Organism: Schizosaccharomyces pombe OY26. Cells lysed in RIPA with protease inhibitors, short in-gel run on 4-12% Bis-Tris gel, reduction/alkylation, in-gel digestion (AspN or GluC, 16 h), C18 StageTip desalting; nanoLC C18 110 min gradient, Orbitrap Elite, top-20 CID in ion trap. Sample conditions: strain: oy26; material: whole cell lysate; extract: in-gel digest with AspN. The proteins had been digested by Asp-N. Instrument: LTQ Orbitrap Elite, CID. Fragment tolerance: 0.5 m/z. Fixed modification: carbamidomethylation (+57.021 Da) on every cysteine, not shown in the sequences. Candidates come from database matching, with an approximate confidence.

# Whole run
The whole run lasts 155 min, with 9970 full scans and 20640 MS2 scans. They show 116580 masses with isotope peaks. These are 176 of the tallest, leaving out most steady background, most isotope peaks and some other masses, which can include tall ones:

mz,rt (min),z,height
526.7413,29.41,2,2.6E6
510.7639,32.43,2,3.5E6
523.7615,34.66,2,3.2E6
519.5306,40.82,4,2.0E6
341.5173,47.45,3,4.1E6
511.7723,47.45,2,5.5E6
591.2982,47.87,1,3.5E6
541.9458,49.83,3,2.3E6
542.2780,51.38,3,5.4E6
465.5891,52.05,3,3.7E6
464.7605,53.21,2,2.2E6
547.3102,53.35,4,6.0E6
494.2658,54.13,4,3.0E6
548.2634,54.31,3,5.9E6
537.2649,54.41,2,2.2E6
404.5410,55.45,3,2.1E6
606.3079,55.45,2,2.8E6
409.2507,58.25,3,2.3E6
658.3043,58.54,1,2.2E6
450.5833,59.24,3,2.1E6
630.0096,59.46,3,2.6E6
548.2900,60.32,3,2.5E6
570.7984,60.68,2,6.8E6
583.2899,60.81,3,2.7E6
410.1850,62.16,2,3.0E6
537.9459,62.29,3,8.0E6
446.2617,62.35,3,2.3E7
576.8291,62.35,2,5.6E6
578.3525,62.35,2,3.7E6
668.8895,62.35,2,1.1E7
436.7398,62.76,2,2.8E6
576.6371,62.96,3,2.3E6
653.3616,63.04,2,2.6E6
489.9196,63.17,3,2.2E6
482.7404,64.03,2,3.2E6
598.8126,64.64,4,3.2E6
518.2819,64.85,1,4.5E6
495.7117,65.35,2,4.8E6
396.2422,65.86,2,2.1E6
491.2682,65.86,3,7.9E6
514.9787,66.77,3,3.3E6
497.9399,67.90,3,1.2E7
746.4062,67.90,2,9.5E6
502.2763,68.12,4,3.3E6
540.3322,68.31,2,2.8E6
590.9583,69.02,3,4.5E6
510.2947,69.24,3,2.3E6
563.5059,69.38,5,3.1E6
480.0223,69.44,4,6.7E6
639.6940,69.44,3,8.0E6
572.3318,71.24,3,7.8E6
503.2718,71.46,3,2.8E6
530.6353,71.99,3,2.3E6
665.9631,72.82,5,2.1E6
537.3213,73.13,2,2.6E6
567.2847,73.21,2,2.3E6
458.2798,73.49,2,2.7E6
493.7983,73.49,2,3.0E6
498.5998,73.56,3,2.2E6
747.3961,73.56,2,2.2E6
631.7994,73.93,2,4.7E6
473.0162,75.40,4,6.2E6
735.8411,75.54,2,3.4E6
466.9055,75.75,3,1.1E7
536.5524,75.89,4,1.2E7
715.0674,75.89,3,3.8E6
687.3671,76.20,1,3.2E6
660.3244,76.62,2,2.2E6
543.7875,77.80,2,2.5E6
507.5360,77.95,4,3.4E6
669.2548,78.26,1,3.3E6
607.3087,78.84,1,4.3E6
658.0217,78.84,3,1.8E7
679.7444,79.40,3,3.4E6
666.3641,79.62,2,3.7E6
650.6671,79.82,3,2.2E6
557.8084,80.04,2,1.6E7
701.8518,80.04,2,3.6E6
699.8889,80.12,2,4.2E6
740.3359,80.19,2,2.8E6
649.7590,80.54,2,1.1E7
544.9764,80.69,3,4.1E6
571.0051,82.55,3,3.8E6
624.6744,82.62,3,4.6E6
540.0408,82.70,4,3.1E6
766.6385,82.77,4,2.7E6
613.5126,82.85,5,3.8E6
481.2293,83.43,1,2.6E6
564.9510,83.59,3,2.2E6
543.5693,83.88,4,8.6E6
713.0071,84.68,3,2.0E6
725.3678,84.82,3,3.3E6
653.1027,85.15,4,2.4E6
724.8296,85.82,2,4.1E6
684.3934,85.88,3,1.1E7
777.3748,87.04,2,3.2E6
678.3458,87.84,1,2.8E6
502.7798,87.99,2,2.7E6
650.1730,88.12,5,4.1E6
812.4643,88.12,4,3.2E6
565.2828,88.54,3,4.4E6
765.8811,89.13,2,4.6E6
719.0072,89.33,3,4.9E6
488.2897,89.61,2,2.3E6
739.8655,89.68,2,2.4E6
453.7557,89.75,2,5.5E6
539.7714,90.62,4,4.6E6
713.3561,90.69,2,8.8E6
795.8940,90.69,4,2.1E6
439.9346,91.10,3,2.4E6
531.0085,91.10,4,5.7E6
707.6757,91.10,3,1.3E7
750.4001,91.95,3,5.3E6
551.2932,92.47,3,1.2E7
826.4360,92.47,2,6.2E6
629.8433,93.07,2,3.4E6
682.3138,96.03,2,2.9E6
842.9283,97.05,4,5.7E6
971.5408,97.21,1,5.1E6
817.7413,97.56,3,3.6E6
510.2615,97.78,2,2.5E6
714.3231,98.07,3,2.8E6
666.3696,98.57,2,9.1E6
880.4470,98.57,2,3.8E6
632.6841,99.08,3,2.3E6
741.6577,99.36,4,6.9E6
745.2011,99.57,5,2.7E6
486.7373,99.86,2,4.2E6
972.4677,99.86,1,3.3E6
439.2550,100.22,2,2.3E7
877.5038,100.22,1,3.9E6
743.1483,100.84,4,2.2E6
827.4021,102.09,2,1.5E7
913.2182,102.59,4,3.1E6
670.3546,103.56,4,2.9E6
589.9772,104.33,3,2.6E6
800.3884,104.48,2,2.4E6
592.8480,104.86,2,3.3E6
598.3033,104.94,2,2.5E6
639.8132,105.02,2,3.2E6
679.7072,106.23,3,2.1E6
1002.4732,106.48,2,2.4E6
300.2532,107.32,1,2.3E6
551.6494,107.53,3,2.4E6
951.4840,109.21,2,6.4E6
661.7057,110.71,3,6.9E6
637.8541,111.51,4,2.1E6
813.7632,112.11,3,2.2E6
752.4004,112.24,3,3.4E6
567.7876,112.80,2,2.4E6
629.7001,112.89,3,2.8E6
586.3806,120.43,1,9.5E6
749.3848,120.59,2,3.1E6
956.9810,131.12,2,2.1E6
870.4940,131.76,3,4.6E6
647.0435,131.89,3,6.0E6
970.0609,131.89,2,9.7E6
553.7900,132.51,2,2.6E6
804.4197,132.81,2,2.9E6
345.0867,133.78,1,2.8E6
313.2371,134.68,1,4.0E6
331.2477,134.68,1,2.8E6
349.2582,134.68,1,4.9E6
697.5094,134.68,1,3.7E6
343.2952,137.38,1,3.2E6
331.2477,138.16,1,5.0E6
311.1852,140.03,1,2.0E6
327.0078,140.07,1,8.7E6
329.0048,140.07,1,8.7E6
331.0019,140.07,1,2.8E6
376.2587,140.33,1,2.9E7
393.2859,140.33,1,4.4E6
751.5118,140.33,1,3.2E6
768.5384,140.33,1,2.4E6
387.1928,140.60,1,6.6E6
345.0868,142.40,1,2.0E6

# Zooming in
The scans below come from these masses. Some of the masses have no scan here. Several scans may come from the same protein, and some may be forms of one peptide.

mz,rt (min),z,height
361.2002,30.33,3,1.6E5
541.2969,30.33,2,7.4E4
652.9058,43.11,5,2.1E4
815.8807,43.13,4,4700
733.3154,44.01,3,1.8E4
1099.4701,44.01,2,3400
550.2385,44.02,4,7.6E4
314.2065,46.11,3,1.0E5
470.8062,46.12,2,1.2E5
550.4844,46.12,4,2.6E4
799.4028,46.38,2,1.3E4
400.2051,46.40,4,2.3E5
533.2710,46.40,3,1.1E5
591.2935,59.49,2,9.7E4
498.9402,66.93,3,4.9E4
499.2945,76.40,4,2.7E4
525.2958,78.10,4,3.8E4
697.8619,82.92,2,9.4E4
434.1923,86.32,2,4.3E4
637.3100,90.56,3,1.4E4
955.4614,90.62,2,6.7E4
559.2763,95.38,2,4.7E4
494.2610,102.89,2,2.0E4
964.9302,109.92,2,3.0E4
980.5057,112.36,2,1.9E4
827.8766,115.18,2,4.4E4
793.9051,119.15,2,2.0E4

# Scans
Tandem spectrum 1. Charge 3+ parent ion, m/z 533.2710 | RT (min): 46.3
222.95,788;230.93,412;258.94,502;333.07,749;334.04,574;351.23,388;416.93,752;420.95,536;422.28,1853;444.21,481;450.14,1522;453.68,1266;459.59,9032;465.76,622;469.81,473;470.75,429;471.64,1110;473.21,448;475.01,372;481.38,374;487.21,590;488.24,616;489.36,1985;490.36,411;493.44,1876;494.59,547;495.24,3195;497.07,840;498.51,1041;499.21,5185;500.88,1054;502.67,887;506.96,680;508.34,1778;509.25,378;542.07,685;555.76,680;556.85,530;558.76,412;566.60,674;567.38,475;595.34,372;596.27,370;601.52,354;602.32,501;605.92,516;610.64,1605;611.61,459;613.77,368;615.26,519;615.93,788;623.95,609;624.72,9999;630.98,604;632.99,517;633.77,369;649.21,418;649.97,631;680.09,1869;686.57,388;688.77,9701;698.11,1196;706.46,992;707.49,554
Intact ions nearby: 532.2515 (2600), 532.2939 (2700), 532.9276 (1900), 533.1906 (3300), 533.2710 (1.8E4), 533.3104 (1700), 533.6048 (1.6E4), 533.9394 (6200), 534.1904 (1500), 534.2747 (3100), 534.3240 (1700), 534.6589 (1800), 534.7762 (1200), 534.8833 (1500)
Ranking:
#1 DANAKRGFHIHQFG (confidence 99%)
Peaks accounted for: {"351.23": "y3", "488.24": "y4", "706.46": "y12²⁺", "495.24": "y13³⁺", "499.21": "b9²⁺", "624.72": "b11²⁺", "688.77": "b12²⁺", "459.59": "b12³⁺", "508.34": "b13³⁺", "471.64": "y8²⁺ or y12³⁺"}

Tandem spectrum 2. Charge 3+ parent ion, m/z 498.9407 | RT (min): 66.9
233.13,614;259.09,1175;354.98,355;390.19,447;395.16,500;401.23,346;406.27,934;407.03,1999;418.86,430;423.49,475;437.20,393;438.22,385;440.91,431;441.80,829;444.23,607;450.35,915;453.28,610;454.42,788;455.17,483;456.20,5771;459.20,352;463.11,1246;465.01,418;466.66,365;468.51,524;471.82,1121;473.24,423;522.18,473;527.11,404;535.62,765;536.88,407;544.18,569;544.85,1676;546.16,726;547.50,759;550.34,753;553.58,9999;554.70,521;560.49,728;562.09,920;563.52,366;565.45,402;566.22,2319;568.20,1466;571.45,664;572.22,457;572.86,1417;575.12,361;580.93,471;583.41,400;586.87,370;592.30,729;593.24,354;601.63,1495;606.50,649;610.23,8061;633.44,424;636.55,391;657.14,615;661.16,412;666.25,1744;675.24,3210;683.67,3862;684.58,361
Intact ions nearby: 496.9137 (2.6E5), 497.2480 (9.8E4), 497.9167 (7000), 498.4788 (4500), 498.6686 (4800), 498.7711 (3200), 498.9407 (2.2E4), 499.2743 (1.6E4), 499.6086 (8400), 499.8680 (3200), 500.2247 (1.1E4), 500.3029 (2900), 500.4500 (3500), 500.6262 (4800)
Ranking:
#1 [+42.0106]-SFLFNKRPKSTQ (confidence 95%)
Peaks accounted for: {"463.11": "y4", "553.58": "y9²⁺", "610.23": "y10²⁺", "407.03": "y10³⁺", "683.67": "y11²⁺", "456.20": "y11³⁺", "675.24": "b11²⁺", "259.09": "b2-H2O"}

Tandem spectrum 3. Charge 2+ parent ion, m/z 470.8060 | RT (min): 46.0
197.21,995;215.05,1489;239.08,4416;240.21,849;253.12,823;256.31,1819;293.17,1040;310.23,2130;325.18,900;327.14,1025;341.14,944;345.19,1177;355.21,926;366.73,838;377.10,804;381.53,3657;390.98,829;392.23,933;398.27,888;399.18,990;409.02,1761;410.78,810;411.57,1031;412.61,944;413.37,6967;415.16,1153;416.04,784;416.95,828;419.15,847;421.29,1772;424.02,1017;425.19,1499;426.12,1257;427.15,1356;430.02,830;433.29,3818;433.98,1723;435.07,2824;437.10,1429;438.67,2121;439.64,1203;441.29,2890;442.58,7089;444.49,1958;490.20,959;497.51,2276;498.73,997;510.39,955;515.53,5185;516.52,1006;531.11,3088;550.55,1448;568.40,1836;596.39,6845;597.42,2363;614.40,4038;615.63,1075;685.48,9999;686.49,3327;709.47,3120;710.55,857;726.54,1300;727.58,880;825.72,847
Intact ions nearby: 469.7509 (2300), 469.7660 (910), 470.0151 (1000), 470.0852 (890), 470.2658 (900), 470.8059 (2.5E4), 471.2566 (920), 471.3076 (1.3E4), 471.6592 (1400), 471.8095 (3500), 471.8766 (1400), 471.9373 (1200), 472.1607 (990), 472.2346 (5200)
Ranking:
#1 VRAVAVLRG (confidence 99%)
Peaks accounted for: {"345.19": "y3", "444.49": "y4", "515.53": "y5", "614.40": "y6", "685.48": "y7", "256.31": "b2", "497.51": "b5", "596.39": "b6", "709.47": "b7", "239.08": "b2-NH3", "310.23": "b3-NH3", "516.52": "y5 13C", "597.42": "b6 13C", "686.49": "y7 13C", "710.55": "b7 13C"}

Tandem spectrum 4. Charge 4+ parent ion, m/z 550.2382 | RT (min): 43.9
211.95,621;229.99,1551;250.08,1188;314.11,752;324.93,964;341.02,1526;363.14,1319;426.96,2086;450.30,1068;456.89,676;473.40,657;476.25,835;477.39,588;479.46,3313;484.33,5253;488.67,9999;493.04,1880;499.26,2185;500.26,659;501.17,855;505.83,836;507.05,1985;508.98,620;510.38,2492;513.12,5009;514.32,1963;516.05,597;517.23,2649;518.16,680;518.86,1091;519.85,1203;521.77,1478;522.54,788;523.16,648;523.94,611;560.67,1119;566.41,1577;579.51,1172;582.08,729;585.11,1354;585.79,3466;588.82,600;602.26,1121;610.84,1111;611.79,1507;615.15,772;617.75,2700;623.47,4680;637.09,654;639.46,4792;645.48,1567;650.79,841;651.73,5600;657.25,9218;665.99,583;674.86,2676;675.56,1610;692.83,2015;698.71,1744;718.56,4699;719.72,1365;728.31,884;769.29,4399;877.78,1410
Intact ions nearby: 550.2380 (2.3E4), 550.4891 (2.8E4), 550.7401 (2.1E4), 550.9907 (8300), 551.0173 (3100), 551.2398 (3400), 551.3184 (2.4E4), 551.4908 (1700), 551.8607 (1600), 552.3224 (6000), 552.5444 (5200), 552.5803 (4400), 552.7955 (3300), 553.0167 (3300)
Ranking:
#1 DNTNGCTSAGPHFNPEGKTHG (confidence 99%)
Peaks accounted for: {"499.26": "y5", "363.14": "y7²⁺", "610.84": "y11²⁺", "639.46": "y12²⁺", "674.86": "y13²⁺", "718.56": "y14²⁺", "479.46": "y14³⁺", "769.29": "y15²⁺", "513.12": "y15³⁺", "566.41": "y16³⁺", "877.78": "y17²⁺", "623.47": "y18³⁺", "657.25": "y19³⁺", "229.99": "b2", "665.99": "y13-H2O²⁺", "211.95": "b2-H2O", "728.31": "b14-H2O²⁺", "500.26": "y5 13C"}

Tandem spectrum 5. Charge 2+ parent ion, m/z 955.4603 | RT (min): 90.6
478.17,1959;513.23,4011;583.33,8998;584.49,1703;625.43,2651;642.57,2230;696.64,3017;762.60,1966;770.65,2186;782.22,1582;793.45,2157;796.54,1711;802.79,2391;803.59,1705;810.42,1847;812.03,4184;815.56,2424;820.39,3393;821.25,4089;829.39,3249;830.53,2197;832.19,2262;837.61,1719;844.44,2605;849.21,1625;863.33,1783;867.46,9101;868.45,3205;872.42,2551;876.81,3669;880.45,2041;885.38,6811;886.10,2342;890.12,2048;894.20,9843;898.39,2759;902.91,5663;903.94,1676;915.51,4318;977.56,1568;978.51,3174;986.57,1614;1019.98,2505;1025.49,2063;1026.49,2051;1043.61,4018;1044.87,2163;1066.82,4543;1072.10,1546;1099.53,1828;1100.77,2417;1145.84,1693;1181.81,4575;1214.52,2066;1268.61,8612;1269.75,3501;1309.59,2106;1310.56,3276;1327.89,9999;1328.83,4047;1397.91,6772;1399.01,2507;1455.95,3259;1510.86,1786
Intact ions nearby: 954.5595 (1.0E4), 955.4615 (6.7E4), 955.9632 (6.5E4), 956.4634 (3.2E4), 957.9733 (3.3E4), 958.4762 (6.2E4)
Ranking:
#1 DLGNLESDAQGNIKTTFS (confidence 99%)
Peaks accounted for: {"583.33": "y5", "696.64": "y6", "810.42": "y7", "867.46": "y8", "1066.82": "y10", "1181.81": "y11", "1268.61": "y12", "1397.91": "y13", "1510.86": "y14", "513.23": "b5", "642.57": "b6", "844.44": "b8", "915.51": "b9", "1043.61": "b10", "1100.77": "b11", "1214.52": "b12", "1327.89": "b13", "1455.95": "b14", "625.43": "b6-NH3", "1025.49": "b10-H2O", "898.39": "y17²⁺ or b9-NH3", "584.49": "y5 13C", "868.45": "y8 13C", "1269.75": "y12 13C", "1328.83": "b13 13C", "1399.01": "y13 13C"}

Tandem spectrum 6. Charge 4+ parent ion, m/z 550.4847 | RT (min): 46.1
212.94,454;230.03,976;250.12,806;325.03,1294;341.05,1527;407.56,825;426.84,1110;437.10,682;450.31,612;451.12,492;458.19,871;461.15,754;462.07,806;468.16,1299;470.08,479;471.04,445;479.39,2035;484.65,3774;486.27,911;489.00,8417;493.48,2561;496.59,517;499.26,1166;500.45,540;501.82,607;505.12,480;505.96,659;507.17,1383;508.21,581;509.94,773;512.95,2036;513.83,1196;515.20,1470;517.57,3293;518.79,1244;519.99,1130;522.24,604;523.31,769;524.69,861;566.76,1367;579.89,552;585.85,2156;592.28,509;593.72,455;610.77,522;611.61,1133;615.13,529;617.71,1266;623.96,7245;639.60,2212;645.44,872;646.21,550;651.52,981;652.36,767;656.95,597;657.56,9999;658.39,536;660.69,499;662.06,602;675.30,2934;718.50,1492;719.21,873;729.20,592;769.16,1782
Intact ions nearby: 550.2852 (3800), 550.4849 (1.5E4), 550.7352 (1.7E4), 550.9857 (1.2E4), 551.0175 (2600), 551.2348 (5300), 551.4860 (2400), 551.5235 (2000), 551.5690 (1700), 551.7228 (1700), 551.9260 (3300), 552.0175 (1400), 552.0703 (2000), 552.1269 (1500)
Against scan 4, the neutral mass is about 0.99 Da heavier. Recurring here: that scan's y11²⁺, y12²⁺, y13²⁺, y14²⁺, y14³⁺, y15²⁺, y18³⁺ and y19³⁺.
Ranking:
#1 DNTN[+0.9840]GCTSAGPHFNPEGKTHG (confidence 65%)
#2 DNTNGCTSAGPHFN[+0.9840]PEGKTHG (confidence 15%)
#3 DN[+0.9840]TNGCTSAGPHFNPEGKTHG (confidence 5%)
The site of the modification is ambiguous.
Peaks accounted for, assuming the first: {"499.26": "y5", "610.77": "y11²⁺", "639.60": "y12²⁺", "675.30": "y13²⁺", "718.50": "y14²⁺", "479.39": "y14³⁺", "769.16": "y15²⁺", "623.96": "y18³⁺", "657.56": "y19³⁺", "230.03": "b2"}

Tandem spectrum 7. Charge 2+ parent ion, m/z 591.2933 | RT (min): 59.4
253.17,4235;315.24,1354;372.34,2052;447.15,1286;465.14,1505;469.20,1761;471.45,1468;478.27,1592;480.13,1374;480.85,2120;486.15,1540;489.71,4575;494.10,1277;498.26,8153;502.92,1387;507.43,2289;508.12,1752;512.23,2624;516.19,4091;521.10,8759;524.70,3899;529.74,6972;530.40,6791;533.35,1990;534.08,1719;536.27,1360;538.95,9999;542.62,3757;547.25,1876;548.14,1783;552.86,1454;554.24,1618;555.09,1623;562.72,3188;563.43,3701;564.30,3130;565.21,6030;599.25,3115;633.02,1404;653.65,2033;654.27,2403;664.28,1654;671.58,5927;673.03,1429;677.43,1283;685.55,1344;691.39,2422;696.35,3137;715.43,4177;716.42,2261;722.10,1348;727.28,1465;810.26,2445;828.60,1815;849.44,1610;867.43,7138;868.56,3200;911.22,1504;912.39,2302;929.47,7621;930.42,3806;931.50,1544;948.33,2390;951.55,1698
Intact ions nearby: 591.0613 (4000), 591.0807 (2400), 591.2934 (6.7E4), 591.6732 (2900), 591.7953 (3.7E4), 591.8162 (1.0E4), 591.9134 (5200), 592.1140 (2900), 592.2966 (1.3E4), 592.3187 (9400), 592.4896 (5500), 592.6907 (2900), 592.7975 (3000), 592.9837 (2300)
Relative to scan 5, the neutral mass is about 728.33 Da lighter. The peaks in common include that scan's y6 and y8. Shifted by that mass: scan 5's b10 to 315.24 (b3 here), b12 to 486.15 (b5 here), b13 to 599.25 (b6 here), b14 to 727.28 (b7 here).
Ranking:
#1 DAQGNIKTTFS (confidence 99%)
Peaks accounted for: {"253.17": "y2", "696.35": "y6", "867.43": "y8", "498.26": "y9²⁺", "315.24": "b3", "486.15": "b5", "599.25": "b6", "727.28": "b7", "929.47": "b9", "538.95": "b10²⁺", "849.44": "y8-H2O", "469.20": "b5-NH3", "912.39": "b9-NH3", "868.56": "y8 13C", "930.42": "b9 13C"}

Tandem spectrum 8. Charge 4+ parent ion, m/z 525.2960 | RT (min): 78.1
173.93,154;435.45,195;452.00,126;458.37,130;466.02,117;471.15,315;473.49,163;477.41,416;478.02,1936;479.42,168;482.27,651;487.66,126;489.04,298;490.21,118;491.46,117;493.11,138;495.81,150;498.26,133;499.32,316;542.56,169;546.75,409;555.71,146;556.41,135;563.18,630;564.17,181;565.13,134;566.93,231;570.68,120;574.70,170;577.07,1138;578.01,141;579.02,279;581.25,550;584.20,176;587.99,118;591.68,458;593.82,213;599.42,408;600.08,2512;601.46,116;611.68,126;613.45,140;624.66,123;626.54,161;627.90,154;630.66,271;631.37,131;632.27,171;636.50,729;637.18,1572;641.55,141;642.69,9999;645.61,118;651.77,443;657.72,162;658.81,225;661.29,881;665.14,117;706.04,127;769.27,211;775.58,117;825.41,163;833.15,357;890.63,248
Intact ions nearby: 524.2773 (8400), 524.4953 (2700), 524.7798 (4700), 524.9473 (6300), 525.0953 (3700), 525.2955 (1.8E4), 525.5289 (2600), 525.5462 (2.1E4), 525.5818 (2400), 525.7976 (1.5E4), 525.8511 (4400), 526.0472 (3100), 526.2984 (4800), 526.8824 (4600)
Ranking:
#1 [+42.0106]-MQCLLREKPRSLALVNK (confidence 99%)
Peaks accounted for: {"499.32": "y9²⁺", "471.15": "y12³⁺", "642.69": "y16³⁺", "600.08": "b9²⁺ or y15³⁺"}

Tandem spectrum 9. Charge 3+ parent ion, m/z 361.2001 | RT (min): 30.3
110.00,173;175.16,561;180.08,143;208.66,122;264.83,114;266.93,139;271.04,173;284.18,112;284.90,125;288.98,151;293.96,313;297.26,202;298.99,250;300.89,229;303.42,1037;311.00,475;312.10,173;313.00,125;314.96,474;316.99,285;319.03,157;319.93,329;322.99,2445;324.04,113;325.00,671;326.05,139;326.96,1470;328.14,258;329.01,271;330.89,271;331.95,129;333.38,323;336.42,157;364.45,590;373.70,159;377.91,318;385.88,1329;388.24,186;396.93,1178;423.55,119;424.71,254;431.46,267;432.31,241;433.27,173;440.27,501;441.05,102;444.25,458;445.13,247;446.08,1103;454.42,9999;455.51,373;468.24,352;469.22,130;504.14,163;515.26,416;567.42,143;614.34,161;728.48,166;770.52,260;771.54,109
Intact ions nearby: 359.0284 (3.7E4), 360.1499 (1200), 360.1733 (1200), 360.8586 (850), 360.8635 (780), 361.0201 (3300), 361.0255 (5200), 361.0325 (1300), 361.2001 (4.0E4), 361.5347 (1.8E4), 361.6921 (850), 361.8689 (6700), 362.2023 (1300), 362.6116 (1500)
Ranking:
#1 DRTAAVRHVG (confidence 99%)
Peaks accounted for: {"175.16": "y2", "468.24": "y4", "319.93": "y6²⁺", "322.99": "y9³⁺", "444.25": "b4", "515.26": "b5", "770.52": "b7", "385.88": "b7²⁺", "454.42": "b8²⁺", "303.42": "b8³⁺", "396.93": "y8-H2O²⁺", "446.08": "b8-NH3²⁺", "469.22": "y4 13C", "771.54": "b7 13C"}

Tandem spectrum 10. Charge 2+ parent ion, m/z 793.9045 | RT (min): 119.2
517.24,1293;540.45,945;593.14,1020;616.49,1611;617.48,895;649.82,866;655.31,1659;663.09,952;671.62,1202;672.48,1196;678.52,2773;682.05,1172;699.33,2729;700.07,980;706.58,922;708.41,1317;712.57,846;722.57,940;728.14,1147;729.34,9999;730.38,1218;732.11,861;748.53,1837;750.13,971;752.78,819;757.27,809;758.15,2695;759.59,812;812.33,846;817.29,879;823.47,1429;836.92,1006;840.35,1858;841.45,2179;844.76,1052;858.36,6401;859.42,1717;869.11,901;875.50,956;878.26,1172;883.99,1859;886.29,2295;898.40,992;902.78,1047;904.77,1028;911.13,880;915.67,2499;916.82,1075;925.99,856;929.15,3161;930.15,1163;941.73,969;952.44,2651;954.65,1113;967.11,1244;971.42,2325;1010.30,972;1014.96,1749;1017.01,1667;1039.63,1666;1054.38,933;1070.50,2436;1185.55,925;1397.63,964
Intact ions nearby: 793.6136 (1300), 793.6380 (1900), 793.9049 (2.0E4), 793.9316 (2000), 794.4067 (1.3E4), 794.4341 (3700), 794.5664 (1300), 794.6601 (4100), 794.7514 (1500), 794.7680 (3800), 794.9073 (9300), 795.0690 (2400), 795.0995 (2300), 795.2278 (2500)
Ranking:
#1 DQNSQVSVIVDLVGN (confidence 99%)
Peaks accounted for: {"517.24": "y5", "729.34": "y7", "858.36": "b8", "971.42": "b9", "1070.50": "b10", "1185.55": "b11", "1397.63": "b13", "655.31": "b6-NH3", "840.35": "b8-H2O", "730.38": "y7 13C", "859.42": "b8 13C"}

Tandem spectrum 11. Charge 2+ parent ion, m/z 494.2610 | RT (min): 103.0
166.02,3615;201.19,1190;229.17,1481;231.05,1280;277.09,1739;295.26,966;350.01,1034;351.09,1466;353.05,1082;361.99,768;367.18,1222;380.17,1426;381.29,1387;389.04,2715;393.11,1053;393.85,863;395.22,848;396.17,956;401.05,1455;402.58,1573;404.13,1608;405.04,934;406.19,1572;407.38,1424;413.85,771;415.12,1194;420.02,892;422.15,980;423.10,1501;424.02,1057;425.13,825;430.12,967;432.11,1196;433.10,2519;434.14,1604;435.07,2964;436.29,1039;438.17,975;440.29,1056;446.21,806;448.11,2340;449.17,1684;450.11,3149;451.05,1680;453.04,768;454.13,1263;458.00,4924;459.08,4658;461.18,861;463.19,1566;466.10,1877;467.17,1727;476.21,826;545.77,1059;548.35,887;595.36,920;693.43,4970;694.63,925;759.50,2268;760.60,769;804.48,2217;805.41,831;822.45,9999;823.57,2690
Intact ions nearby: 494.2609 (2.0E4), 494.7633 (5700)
Ranking:
#1 DLIHLTEF (confidence 99%)
Peaks accounted for: {"166.02": "y1", "295.26": "y2", "396.17": "y3", "759.50": "y6", "229.17": "b2", "693.43": "b6", "822.45": "b7", "804.48": "b7-H2O", "201.19": "a2", "760.60": "y6 13C", "805.41": "b7-H2O 13C", "823.57": "b7 13C"}

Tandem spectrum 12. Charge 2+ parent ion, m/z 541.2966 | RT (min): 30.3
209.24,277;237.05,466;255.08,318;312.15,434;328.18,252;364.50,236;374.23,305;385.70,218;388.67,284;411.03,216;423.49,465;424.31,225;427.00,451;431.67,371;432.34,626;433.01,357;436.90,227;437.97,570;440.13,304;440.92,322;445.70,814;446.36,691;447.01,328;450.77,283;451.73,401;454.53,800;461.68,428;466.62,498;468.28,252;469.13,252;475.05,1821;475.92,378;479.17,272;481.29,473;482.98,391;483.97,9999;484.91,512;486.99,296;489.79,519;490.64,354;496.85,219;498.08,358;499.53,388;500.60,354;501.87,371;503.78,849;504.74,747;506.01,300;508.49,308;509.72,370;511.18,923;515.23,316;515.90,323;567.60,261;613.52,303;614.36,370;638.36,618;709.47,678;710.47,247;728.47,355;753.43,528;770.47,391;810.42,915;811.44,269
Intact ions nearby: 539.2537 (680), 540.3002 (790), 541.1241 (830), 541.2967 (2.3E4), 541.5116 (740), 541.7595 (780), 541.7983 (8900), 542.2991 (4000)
Same neutral mass as scan 9, at another charge and at about the same time. Shared peaks include scan 9's b5, b7, b8²⁺ and y4.
Ranking:
#1 DRTAAVRHVG (confidence 99%)
Peaks accounted for: {"312.15": "y3", "468.28": "y4", "638.36": "y6", "709.47": "y7", "810.42": "y8", "483.97": "y9²⁺", "515.23": "b5", "614.36": "b6", "770.47": "b7", "454.53": "b8²⁺", "503.78": "b9²⁺", "475.05": "y9-H2O²⁺", "255.08": "b2-NH3", "753.43": "b7-NH3", "710.47": "y7 13C", "811.44": "y8 13C"}

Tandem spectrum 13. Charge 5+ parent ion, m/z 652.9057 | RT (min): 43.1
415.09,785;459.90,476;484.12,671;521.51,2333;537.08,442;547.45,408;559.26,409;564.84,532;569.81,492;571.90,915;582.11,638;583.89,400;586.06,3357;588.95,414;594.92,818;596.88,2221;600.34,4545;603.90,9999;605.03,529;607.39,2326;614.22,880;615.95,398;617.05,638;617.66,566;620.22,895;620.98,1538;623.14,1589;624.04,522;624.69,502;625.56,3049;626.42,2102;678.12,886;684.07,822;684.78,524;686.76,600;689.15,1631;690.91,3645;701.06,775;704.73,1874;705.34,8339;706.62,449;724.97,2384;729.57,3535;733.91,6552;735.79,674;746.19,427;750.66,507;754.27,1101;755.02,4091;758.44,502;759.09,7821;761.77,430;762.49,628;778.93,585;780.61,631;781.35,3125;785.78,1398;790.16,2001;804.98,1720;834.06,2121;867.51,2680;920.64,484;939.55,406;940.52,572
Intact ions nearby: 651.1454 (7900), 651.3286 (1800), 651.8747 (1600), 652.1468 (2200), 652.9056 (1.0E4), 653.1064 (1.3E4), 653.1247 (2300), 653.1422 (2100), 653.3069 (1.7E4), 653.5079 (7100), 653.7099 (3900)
Ranking:
#1 DNTNGCTSAGPHFNPEGKTHGDRTAAVRHVG (confidence 90%)
Peaks accounted for: {"689.15": "y13²⁺", "781.35": "y15²⁺", "521.51": "y15³⁺", "596.88": "y17³⁺", "684.07": "y19³⁺", "729.57": "y20³⁺", "785.78": "b15²⁺"}

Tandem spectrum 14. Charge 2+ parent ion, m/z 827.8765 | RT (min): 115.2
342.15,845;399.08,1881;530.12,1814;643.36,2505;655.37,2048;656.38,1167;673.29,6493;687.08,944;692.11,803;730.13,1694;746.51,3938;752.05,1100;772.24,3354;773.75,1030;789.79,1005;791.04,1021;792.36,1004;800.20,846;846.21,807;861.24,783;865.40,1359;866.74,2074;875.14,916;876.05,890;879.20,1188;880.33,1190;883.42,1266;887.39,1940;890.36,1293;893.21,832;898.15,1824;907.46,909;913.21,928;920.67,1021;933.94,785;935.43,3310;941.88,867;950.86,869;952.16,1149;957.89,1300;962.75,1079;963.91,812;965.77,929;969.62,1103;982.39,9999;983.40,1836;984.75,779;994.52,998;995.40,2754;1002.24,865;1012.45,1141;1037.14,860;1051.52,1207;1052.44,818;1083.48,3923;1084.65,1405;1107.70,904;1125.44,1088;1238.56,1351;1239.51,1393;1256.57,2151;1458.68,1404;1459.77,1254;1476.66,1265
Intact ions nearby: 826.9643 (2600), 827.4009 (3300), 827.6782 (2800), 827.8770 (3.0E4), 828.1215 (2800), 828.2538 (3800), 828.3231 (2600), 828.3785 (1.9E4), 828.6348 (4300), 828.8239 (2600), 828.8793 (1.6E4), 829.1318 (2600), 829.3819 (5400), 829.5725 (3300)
Ranking:
#1 DLQTNTPIELMGYC (confidence 99%)
Peaks accounted for: {"342.15": "y2", "399.08": "y3", "530.12": "y4", "643.36": "y5", "772.24": "y6", "982.39": "y8", "1083.48": "y9", "673.29": "b6", "883.42": "b8", "1012.45": "b9", "1125.44": "b10", "1256.57": "b11", "1476.66": "b13", "865.40": "b8-H2O", "994.52": "b9-H2O", "995.40": "b9-NH3", "1238.56": "b11-H2O", "1239.51": "b11-NH3", "1458.68": "b13-H2O", "983.40": "y8 13C", "1084.65": "y9 13C", "1459.77": "b13-H2O 13C"}

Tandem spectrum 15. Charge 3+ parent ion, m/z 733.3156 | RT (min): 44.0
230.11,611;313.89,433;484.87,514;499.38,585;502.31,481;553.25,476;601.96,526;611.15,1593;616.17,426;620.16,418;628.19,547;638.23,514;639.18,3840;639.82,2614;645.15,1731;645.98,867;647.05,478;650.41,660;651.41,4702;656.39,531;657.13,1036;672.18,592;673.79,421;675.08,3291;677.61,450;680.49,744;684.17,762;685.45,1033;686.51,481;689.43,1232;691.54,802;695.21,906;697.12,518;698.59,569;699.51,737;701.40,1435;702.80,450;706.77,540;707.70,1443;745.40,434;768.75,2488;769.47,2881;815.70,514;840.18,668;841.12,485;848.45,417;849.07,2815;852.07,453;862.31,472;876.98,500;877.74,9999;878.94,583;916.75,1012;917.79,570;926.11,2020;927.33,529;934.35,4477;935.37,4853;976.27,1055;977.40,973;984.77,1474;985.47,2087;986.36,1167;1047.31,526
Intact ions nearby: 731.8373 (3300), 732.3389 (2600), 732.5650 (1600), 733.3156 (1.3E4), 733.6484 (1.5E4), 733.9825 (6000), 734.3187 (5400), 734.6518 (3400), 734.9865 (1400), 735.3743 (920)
The same neutral mass as scan 4, at another charge and at about the same time. The peaks in common include scan 4's b2, y5, y12²⁺, y13²⁺ and y17²⁺.
Ranking:
#1 DNTNGCTSAGPHFNPEGKTHG (confidence 99%)
Peaks accounted for: {"499.38": "y5", "628.19": "y6", "639.18": "y12²⁺", "675.08": "y13²⁺", "768.75": "y15²⁺", "849.07": "y16²⁺", "877.74": "y17²⁺", "934.35": "y18²⁺", "695.21": "y20³⁺", "230.11": "b2", "502.31": "b5", "680.49": "b13²⁺", "645.15": "b6-NH3", "611.15": "y11²⁺ or y6-NH3", "645.98": "b6-NH3 13C"}

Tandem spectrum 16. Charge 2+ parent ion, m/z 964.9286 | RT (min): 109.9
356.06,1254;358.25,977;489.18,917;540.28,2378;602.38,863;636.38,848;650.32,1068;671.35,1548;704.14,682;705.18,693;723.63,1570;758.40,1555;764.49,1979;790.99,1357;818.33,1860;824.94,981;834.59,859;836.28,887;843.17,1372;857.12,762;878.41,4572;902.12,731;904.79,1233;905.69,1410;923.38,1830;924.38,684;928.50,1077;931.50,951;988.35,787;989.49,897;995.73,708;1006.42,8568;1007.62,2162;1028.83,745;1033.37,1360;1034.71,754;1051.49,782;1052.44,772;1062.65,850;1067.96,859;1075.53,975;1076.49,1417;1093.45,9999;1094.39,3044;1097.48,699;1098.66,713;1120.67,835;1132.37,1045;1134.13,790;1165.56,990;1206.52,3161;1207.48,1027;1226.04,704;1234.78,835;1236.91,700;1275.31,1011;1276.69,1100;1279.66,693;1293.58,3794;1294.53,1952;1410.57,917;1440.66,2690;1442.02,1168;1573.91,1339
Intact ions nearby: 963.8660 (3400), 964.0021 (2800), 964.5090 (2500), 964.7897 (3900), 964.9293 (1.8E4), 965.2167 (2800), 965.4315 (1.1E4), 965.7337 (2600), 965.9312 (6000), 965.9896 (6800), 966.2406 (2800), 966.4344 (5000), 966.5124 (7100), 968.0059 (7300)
Ranking:
#1 DELMFSLSGANNMYHSL (confidence 99%)
Peaks accounted for: {"356.06": "y3", "650.32": "y5", "878.41": "y7", "1006.42": "y9", "1093.45": "y10", "1206.52": "y11", "1293.58": "y12", "1440.66": "y13", "843.17": "y15²⁺", "358.25": "b3", "489.18": "b4", "636.38": "b5", "836.28": "b7", "923.38": "b8", "1051.49": "b10", "1165.56": "b11", "1279.66": "b12", "1410.57": "b13", "988.35": "y9-H2O", "989.49": "y9-NH3", "1075.53": "y10-H2O", "1076.49": "y10-NH3", "705.18": "b6-H2O", "818.33": "b7-H2O", "1033.37": "b10-H2O", "924.38": "b8 13C", "1094.39": "y10 13C", "1207.48": "y11 13C", "1294.53": "y12 13C"}

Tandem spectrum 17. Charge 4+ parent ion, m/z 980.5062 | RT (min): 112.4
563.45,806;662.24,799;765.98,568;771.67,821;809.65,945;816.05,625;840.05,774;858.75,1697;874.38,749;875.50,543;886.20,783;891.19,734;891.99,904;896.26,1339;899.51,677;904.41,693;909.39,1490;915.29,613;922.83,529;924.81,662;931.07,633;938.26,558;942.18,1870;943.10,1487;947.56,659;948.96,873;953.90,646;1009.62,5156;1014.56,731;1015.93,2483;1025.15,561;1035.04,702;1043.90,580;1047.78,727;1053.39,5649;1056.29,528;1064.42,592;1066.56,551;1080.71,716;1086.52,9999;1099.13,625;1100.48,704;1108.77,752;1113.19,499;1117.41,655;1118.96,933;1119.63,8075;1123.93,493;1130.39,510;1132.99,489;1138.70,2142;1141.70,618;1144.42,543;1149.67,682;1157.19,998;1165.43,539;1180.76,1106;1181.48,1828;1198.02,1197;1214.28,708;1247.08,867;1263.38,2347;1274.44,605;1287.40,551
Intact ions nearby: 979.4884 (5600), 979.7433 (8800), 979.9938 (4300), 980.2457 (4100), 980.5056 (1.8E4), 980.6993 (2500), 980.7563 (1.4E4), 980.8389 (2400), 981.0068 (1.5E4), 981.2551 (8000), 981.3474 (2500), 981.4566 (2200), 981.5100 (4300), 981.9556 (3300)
Ranking:
#1 DEYAKAVPGSVLHSSLFREPELFVGESVLVVGGASSAN as its M+1 isotope (confidence 98%)
Peaks accounted for: {"563.45": "y7", "771.67": "b15²⁺", "1157.19": "b21²⁺", "809.65": "b22³⁺", "1287.40": "b23²⁺", "858.75": "b23³⁺", "1053.39": "b29³⁺", "1086.52": "b30³⁺", "1119.63": "b31³⁺", "1138.70": "b32³⁺", "1015.93": "y30³⁺ or b28³⁺"}

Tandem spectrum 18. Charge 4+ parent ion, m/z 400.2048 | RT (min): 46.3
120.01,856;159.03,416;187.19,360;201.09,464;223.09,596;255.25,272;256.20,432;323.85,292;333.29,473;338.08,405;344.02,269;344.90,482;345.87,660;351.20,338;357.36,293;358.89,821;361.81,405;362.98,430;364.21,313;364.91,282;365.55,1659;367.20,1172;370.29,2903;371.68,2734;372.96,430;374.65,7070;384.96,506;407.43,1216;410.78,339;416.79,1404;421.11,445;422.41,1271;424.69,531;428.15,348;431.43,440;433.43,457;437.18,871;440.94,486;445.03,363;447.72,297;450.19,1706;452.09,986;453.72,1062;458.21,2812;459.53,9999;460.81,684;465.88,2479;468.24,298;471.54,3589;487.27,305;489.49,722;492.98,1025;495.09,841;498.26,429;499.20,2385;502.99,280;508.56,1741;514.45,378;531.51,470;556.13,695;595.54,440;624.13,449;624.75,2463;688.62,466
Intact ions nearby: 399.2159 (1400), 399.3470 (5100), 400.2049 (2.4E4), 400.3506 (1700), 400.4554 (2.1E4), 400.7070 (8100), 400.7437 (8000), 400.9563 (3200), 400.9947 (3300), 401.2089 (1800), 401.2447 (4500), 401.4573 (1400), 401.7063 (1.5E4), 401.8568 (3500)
Same neutral mass as scan 1, in a different charge state and at about the same time. Recurring here: that scan's b9²⁺, b11²⁺, b12³⁺, b13³⁺, y3 and y13³⁺.
Ranking:
#1 DANAKRGFHIHQFG (confidence 99%)
Peaks accounted for: {"223.09": "y2", "351.20": "y3", "367.20": "y9³⁺", "495.09": "y13³⁺", "187.19": "b2", "499.20": "b9²⁺", "624.75": "b11²⁺", "416.79": "b11³⁺", "459.53": "b12³⁺", "508.56": "b13³⁺", "159.03": "a2", "471.54": "y12³⁺ or y8²⁺", "120.01": "immonium F"}

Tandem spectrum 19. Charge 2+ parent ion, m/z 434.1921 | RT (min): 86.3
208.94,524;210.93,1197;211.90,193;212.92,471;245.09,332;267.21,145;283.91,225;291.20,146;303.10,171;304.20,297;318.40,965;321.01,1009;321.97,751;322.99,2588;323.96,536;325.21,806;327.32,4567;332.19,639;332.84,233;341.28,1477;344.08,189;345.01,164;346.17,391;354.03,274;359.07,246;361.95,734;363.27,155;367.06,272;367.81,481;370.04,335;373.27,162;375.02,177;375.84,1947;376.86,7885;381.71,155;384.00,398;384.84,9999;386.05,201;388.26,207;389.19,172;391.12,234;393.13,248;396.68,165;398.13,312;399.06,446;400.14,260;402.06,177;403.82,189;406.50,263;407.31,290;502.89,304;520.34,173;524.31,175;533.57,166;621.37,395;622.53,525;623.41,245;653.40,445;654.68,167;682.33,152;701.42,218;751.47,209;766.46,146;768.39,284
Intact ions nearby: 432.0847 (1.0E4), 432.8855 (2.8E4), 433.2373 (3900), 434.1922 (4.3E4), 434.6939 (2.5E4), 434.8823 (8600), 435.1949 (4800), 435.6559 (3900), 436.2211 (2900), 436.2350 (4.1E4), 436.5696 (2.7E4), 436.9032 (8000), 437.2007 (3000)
Ranking: unknown

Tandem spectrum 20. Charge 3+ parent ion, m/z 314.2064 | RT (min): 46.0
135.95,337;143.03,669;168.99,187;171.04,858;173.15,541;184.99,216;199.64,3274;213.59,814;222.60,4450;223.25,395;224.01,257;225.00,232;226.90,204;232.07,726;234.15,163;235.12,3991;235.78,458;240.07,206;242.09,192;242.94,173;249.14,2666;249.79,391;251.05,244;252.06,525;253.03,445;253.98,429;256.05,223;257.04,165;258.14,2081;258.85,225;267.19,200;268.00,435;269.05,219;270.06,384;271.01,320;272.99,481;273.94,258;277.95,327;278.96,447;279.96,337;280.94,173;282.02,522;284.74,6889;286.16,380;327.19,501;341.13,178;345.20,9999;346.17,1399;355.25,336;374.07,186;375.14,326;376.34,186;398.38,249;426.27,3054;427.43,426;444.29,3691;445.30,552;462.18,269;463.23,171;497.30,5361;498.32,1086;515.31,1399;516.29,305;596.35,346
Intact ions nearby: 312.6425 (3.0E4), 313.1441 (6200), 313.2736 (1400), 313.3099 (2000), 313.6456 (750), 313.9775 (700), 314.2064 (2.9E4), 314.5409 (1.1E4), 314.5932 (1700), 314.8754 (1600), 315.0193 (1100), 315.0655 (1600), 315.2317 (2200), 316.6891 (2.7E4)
The same neutral mass as scan 3, at another charge and at about the same time. Recurring here: that scan's b5, b6, y3, y4 and y5.
Ranking:
#1 VRAVAVLRG (confidence 99%)
Peaks accounted for: {"232.07": "y2", "345.20": "y3", "444.29": "y4", "222.60": "y4²⁺", "515.31": "y5", "258.14": "y5²⁺", "426.27": "b4", "213.59": "b4²⁺", "497.30": "b5", "249.14": "b5²⁺", "596.35": "b6", "355.25": "b7²⁺", "427.43": "b4 13C", "445.30": "y4 13C", "498.32": "b5 13C", "516.29": "y5 13C"}

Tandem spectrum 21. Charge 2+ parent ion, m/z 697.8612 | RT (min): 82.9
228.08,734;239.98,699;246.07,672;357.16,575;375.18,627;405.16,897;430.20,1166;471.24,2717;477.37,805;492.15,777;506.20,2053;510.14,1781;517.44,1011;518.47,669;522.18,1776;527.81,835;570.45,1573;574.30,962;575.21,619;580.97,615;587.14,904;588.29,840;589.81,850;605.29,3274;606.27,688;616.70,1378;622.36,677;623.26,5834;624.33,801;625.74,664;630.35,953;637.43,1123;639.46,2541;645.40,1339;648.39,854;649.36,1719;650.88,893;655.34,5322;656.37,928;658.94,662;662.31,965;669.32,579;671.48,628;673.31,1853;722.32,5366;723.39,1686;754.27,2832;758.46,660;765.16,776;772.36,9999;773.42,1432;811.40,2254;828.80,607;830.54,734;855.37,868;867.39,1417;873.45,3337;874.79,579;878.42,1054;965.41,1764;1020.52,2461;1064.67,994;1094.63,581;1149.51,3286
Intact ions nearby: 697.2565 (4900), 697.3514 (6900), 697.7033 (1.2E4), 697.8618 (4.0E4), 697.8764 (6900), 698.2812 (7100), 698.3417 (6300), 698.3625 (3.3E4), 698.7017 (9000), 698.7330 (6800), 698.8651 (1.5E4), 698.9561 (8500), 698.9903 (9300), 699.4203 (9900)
Ranking:
#1 DSKVSGVVTFEQV (confidence 99%)
Peaks accounted for: {"246.07": "y2", "375.18": "y3", "522.18": "y4", "623.26": "y5", "722.32": "y6", "878.42": "y8", "965.41": "y9", "430.20": "b4", "574.30": "b6", "673.31": "b7", "772.36": "b8", "873.45": "b9", "1020.52": "b10", "1149.51": "b11", "639.46": "b12²⁺", "228.08": "y2-H2O", "357.16": "y3-H2O", "605.29": "y5-H2O", "655.34": "b7-H2O", "754.27": "b8-H2O", "855.37": "b9-H2O", "624.33": "y5 13C", "656.37": "b7-H2O 13C", "723.39": "y6 13C", "773.42": "b8 13C"}

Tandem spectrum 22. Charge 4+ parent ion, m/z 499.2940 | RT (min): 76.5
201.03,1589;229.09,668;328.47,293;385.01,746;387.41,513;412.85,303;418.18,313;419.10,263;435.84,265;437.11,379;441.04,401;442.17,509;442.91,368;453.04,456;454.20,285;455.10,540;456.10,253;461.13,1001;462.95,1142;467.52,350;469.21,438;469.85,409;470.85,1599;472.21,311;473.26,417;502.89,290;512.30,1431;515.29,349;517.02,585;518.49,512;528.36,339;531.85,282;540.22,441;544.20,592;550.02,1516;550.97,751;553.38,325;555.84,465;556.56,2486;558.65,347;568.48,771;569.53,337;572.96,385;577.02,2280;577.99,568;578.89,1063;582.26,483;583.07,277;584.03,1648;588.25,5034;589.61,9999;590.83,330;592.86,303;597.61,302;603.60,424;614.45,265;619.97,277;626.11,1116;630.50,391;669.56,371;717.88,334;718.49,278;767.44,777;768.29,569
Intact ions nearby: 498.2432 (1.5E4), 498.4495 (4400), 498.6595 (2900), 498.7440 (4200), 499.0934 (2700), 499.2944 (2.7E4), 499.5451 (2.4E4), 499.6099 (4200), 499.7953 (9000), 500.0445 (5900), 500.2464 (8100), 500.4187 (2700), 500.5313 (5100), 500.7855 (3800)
Ranking:
#1 DLVNSKGKPLVGRFLHIT (confidence 99%)
Peaks accounted for: {"630.50": "y5", "577.02": "y10²⁺", "556.56": "y15³⁺", "589.61": "y16³⁺", "229.09": "b2", "442.17": "b4", "588.25": "b16³⁺", "626.11": "b17³⁺", "512.30": "b5-NH3", "461.13": "b9-H2O²⁺", "201.03": "a2"}

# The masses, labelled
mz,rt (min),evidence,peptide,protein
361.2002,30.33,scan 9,DRTAAVRHVG,sod1
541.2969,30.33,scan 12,DRTAAVRHVG,sod1
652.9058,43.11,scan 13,DNTNGCTSAGPHFNPEGKTHGDRTAAVRHVG,sod1
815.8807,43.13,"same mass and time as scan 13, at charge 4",DNTNGCTSAGPHFNPEGKTHGDRTAAVRHVG,sod1
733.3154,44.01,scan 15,DNTNGCTSAGPHFNPEGKTHG,sod1
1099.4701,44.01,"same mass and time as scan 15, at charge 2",DNTNGCTSAGPHFNPEGKTHG,sod1
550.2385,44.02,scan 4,DNTNGCTSAGPHFNPEGKTHG,sod1
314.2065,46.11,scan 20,VRAVAVLRG,sod1
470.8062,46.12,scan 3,VRAVAVLRG,sod1
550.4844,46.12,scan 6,DNTN[+0.9840]GCTSAGPHFNPEGKTHG (site uncertain),sod1
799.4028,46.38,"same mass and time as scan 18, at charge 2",DANAKRGFHIHQFG,sod1
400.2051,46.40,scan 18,DANAKRGFHIHQFG,sod1
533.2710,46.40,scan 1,DANAKRGFHIHQFG,sod1
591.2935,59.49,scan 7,DAQGNIKTTFS,sod1
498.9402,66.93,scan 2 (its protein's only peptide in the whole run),[+42.0106]-SFLFNKRPKSTQ,pmo25 (rests on one peptide)
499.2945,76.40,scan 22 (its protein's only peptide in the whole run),DLVNSKGKPLVGRFLHIT,ppn1 (rests on one peptide)
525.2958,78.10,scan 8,[+42.0106]-MQCLLREKPRSLALVNK,syj1
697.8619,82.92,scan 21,DSKVSGVVTFEQV,sod1
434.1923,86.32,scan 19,unknown,-
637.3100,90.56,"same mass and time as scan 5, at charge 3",DLGNLESDAQGNIKTTFS,sod1
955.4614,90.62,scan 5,DLGNLESDAQGNIKTTFS,sod1
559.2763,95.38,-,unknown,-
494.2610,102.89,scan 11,DLIHLTEF,syj1
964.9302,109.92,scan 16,DELMFSLSGANNMYHSL,fmo1
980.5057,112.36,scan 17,DEYAKAVPGSVLHSSLFREPELFVGESVLVVGGASSAN as its M+1 isotope,fmo1
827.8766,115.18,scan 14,DLQTNTPIELMGYC,fmo1
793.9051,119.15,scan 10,DQNSQVSVIVDLVGN,sod1

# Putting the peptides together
- Scans 1, 3, 4, 5, 6, 7, 9, 10, 12, 13, 15, 18, 20 and 21: 9 peptides of Superoxide dismutase [Cu-Zn] (sod1, P28758). These scans cover residues 2-101 of its 154 residues.
- Scans 8 and 11: 2 peptides of Inositol-1,4,5-trisphosphate 5-phosphatase 1 (syj1, O43001). These scans cover residues 1-17 and 363-370 of its 1076 residues.
- Scans 14, 16 and 17: 3 peptides of Thiol-specific monooxygenase (fmo1, Q9HFE4). These scans cover residues 87-100, 188-225 and 374-390 of its 447 residues.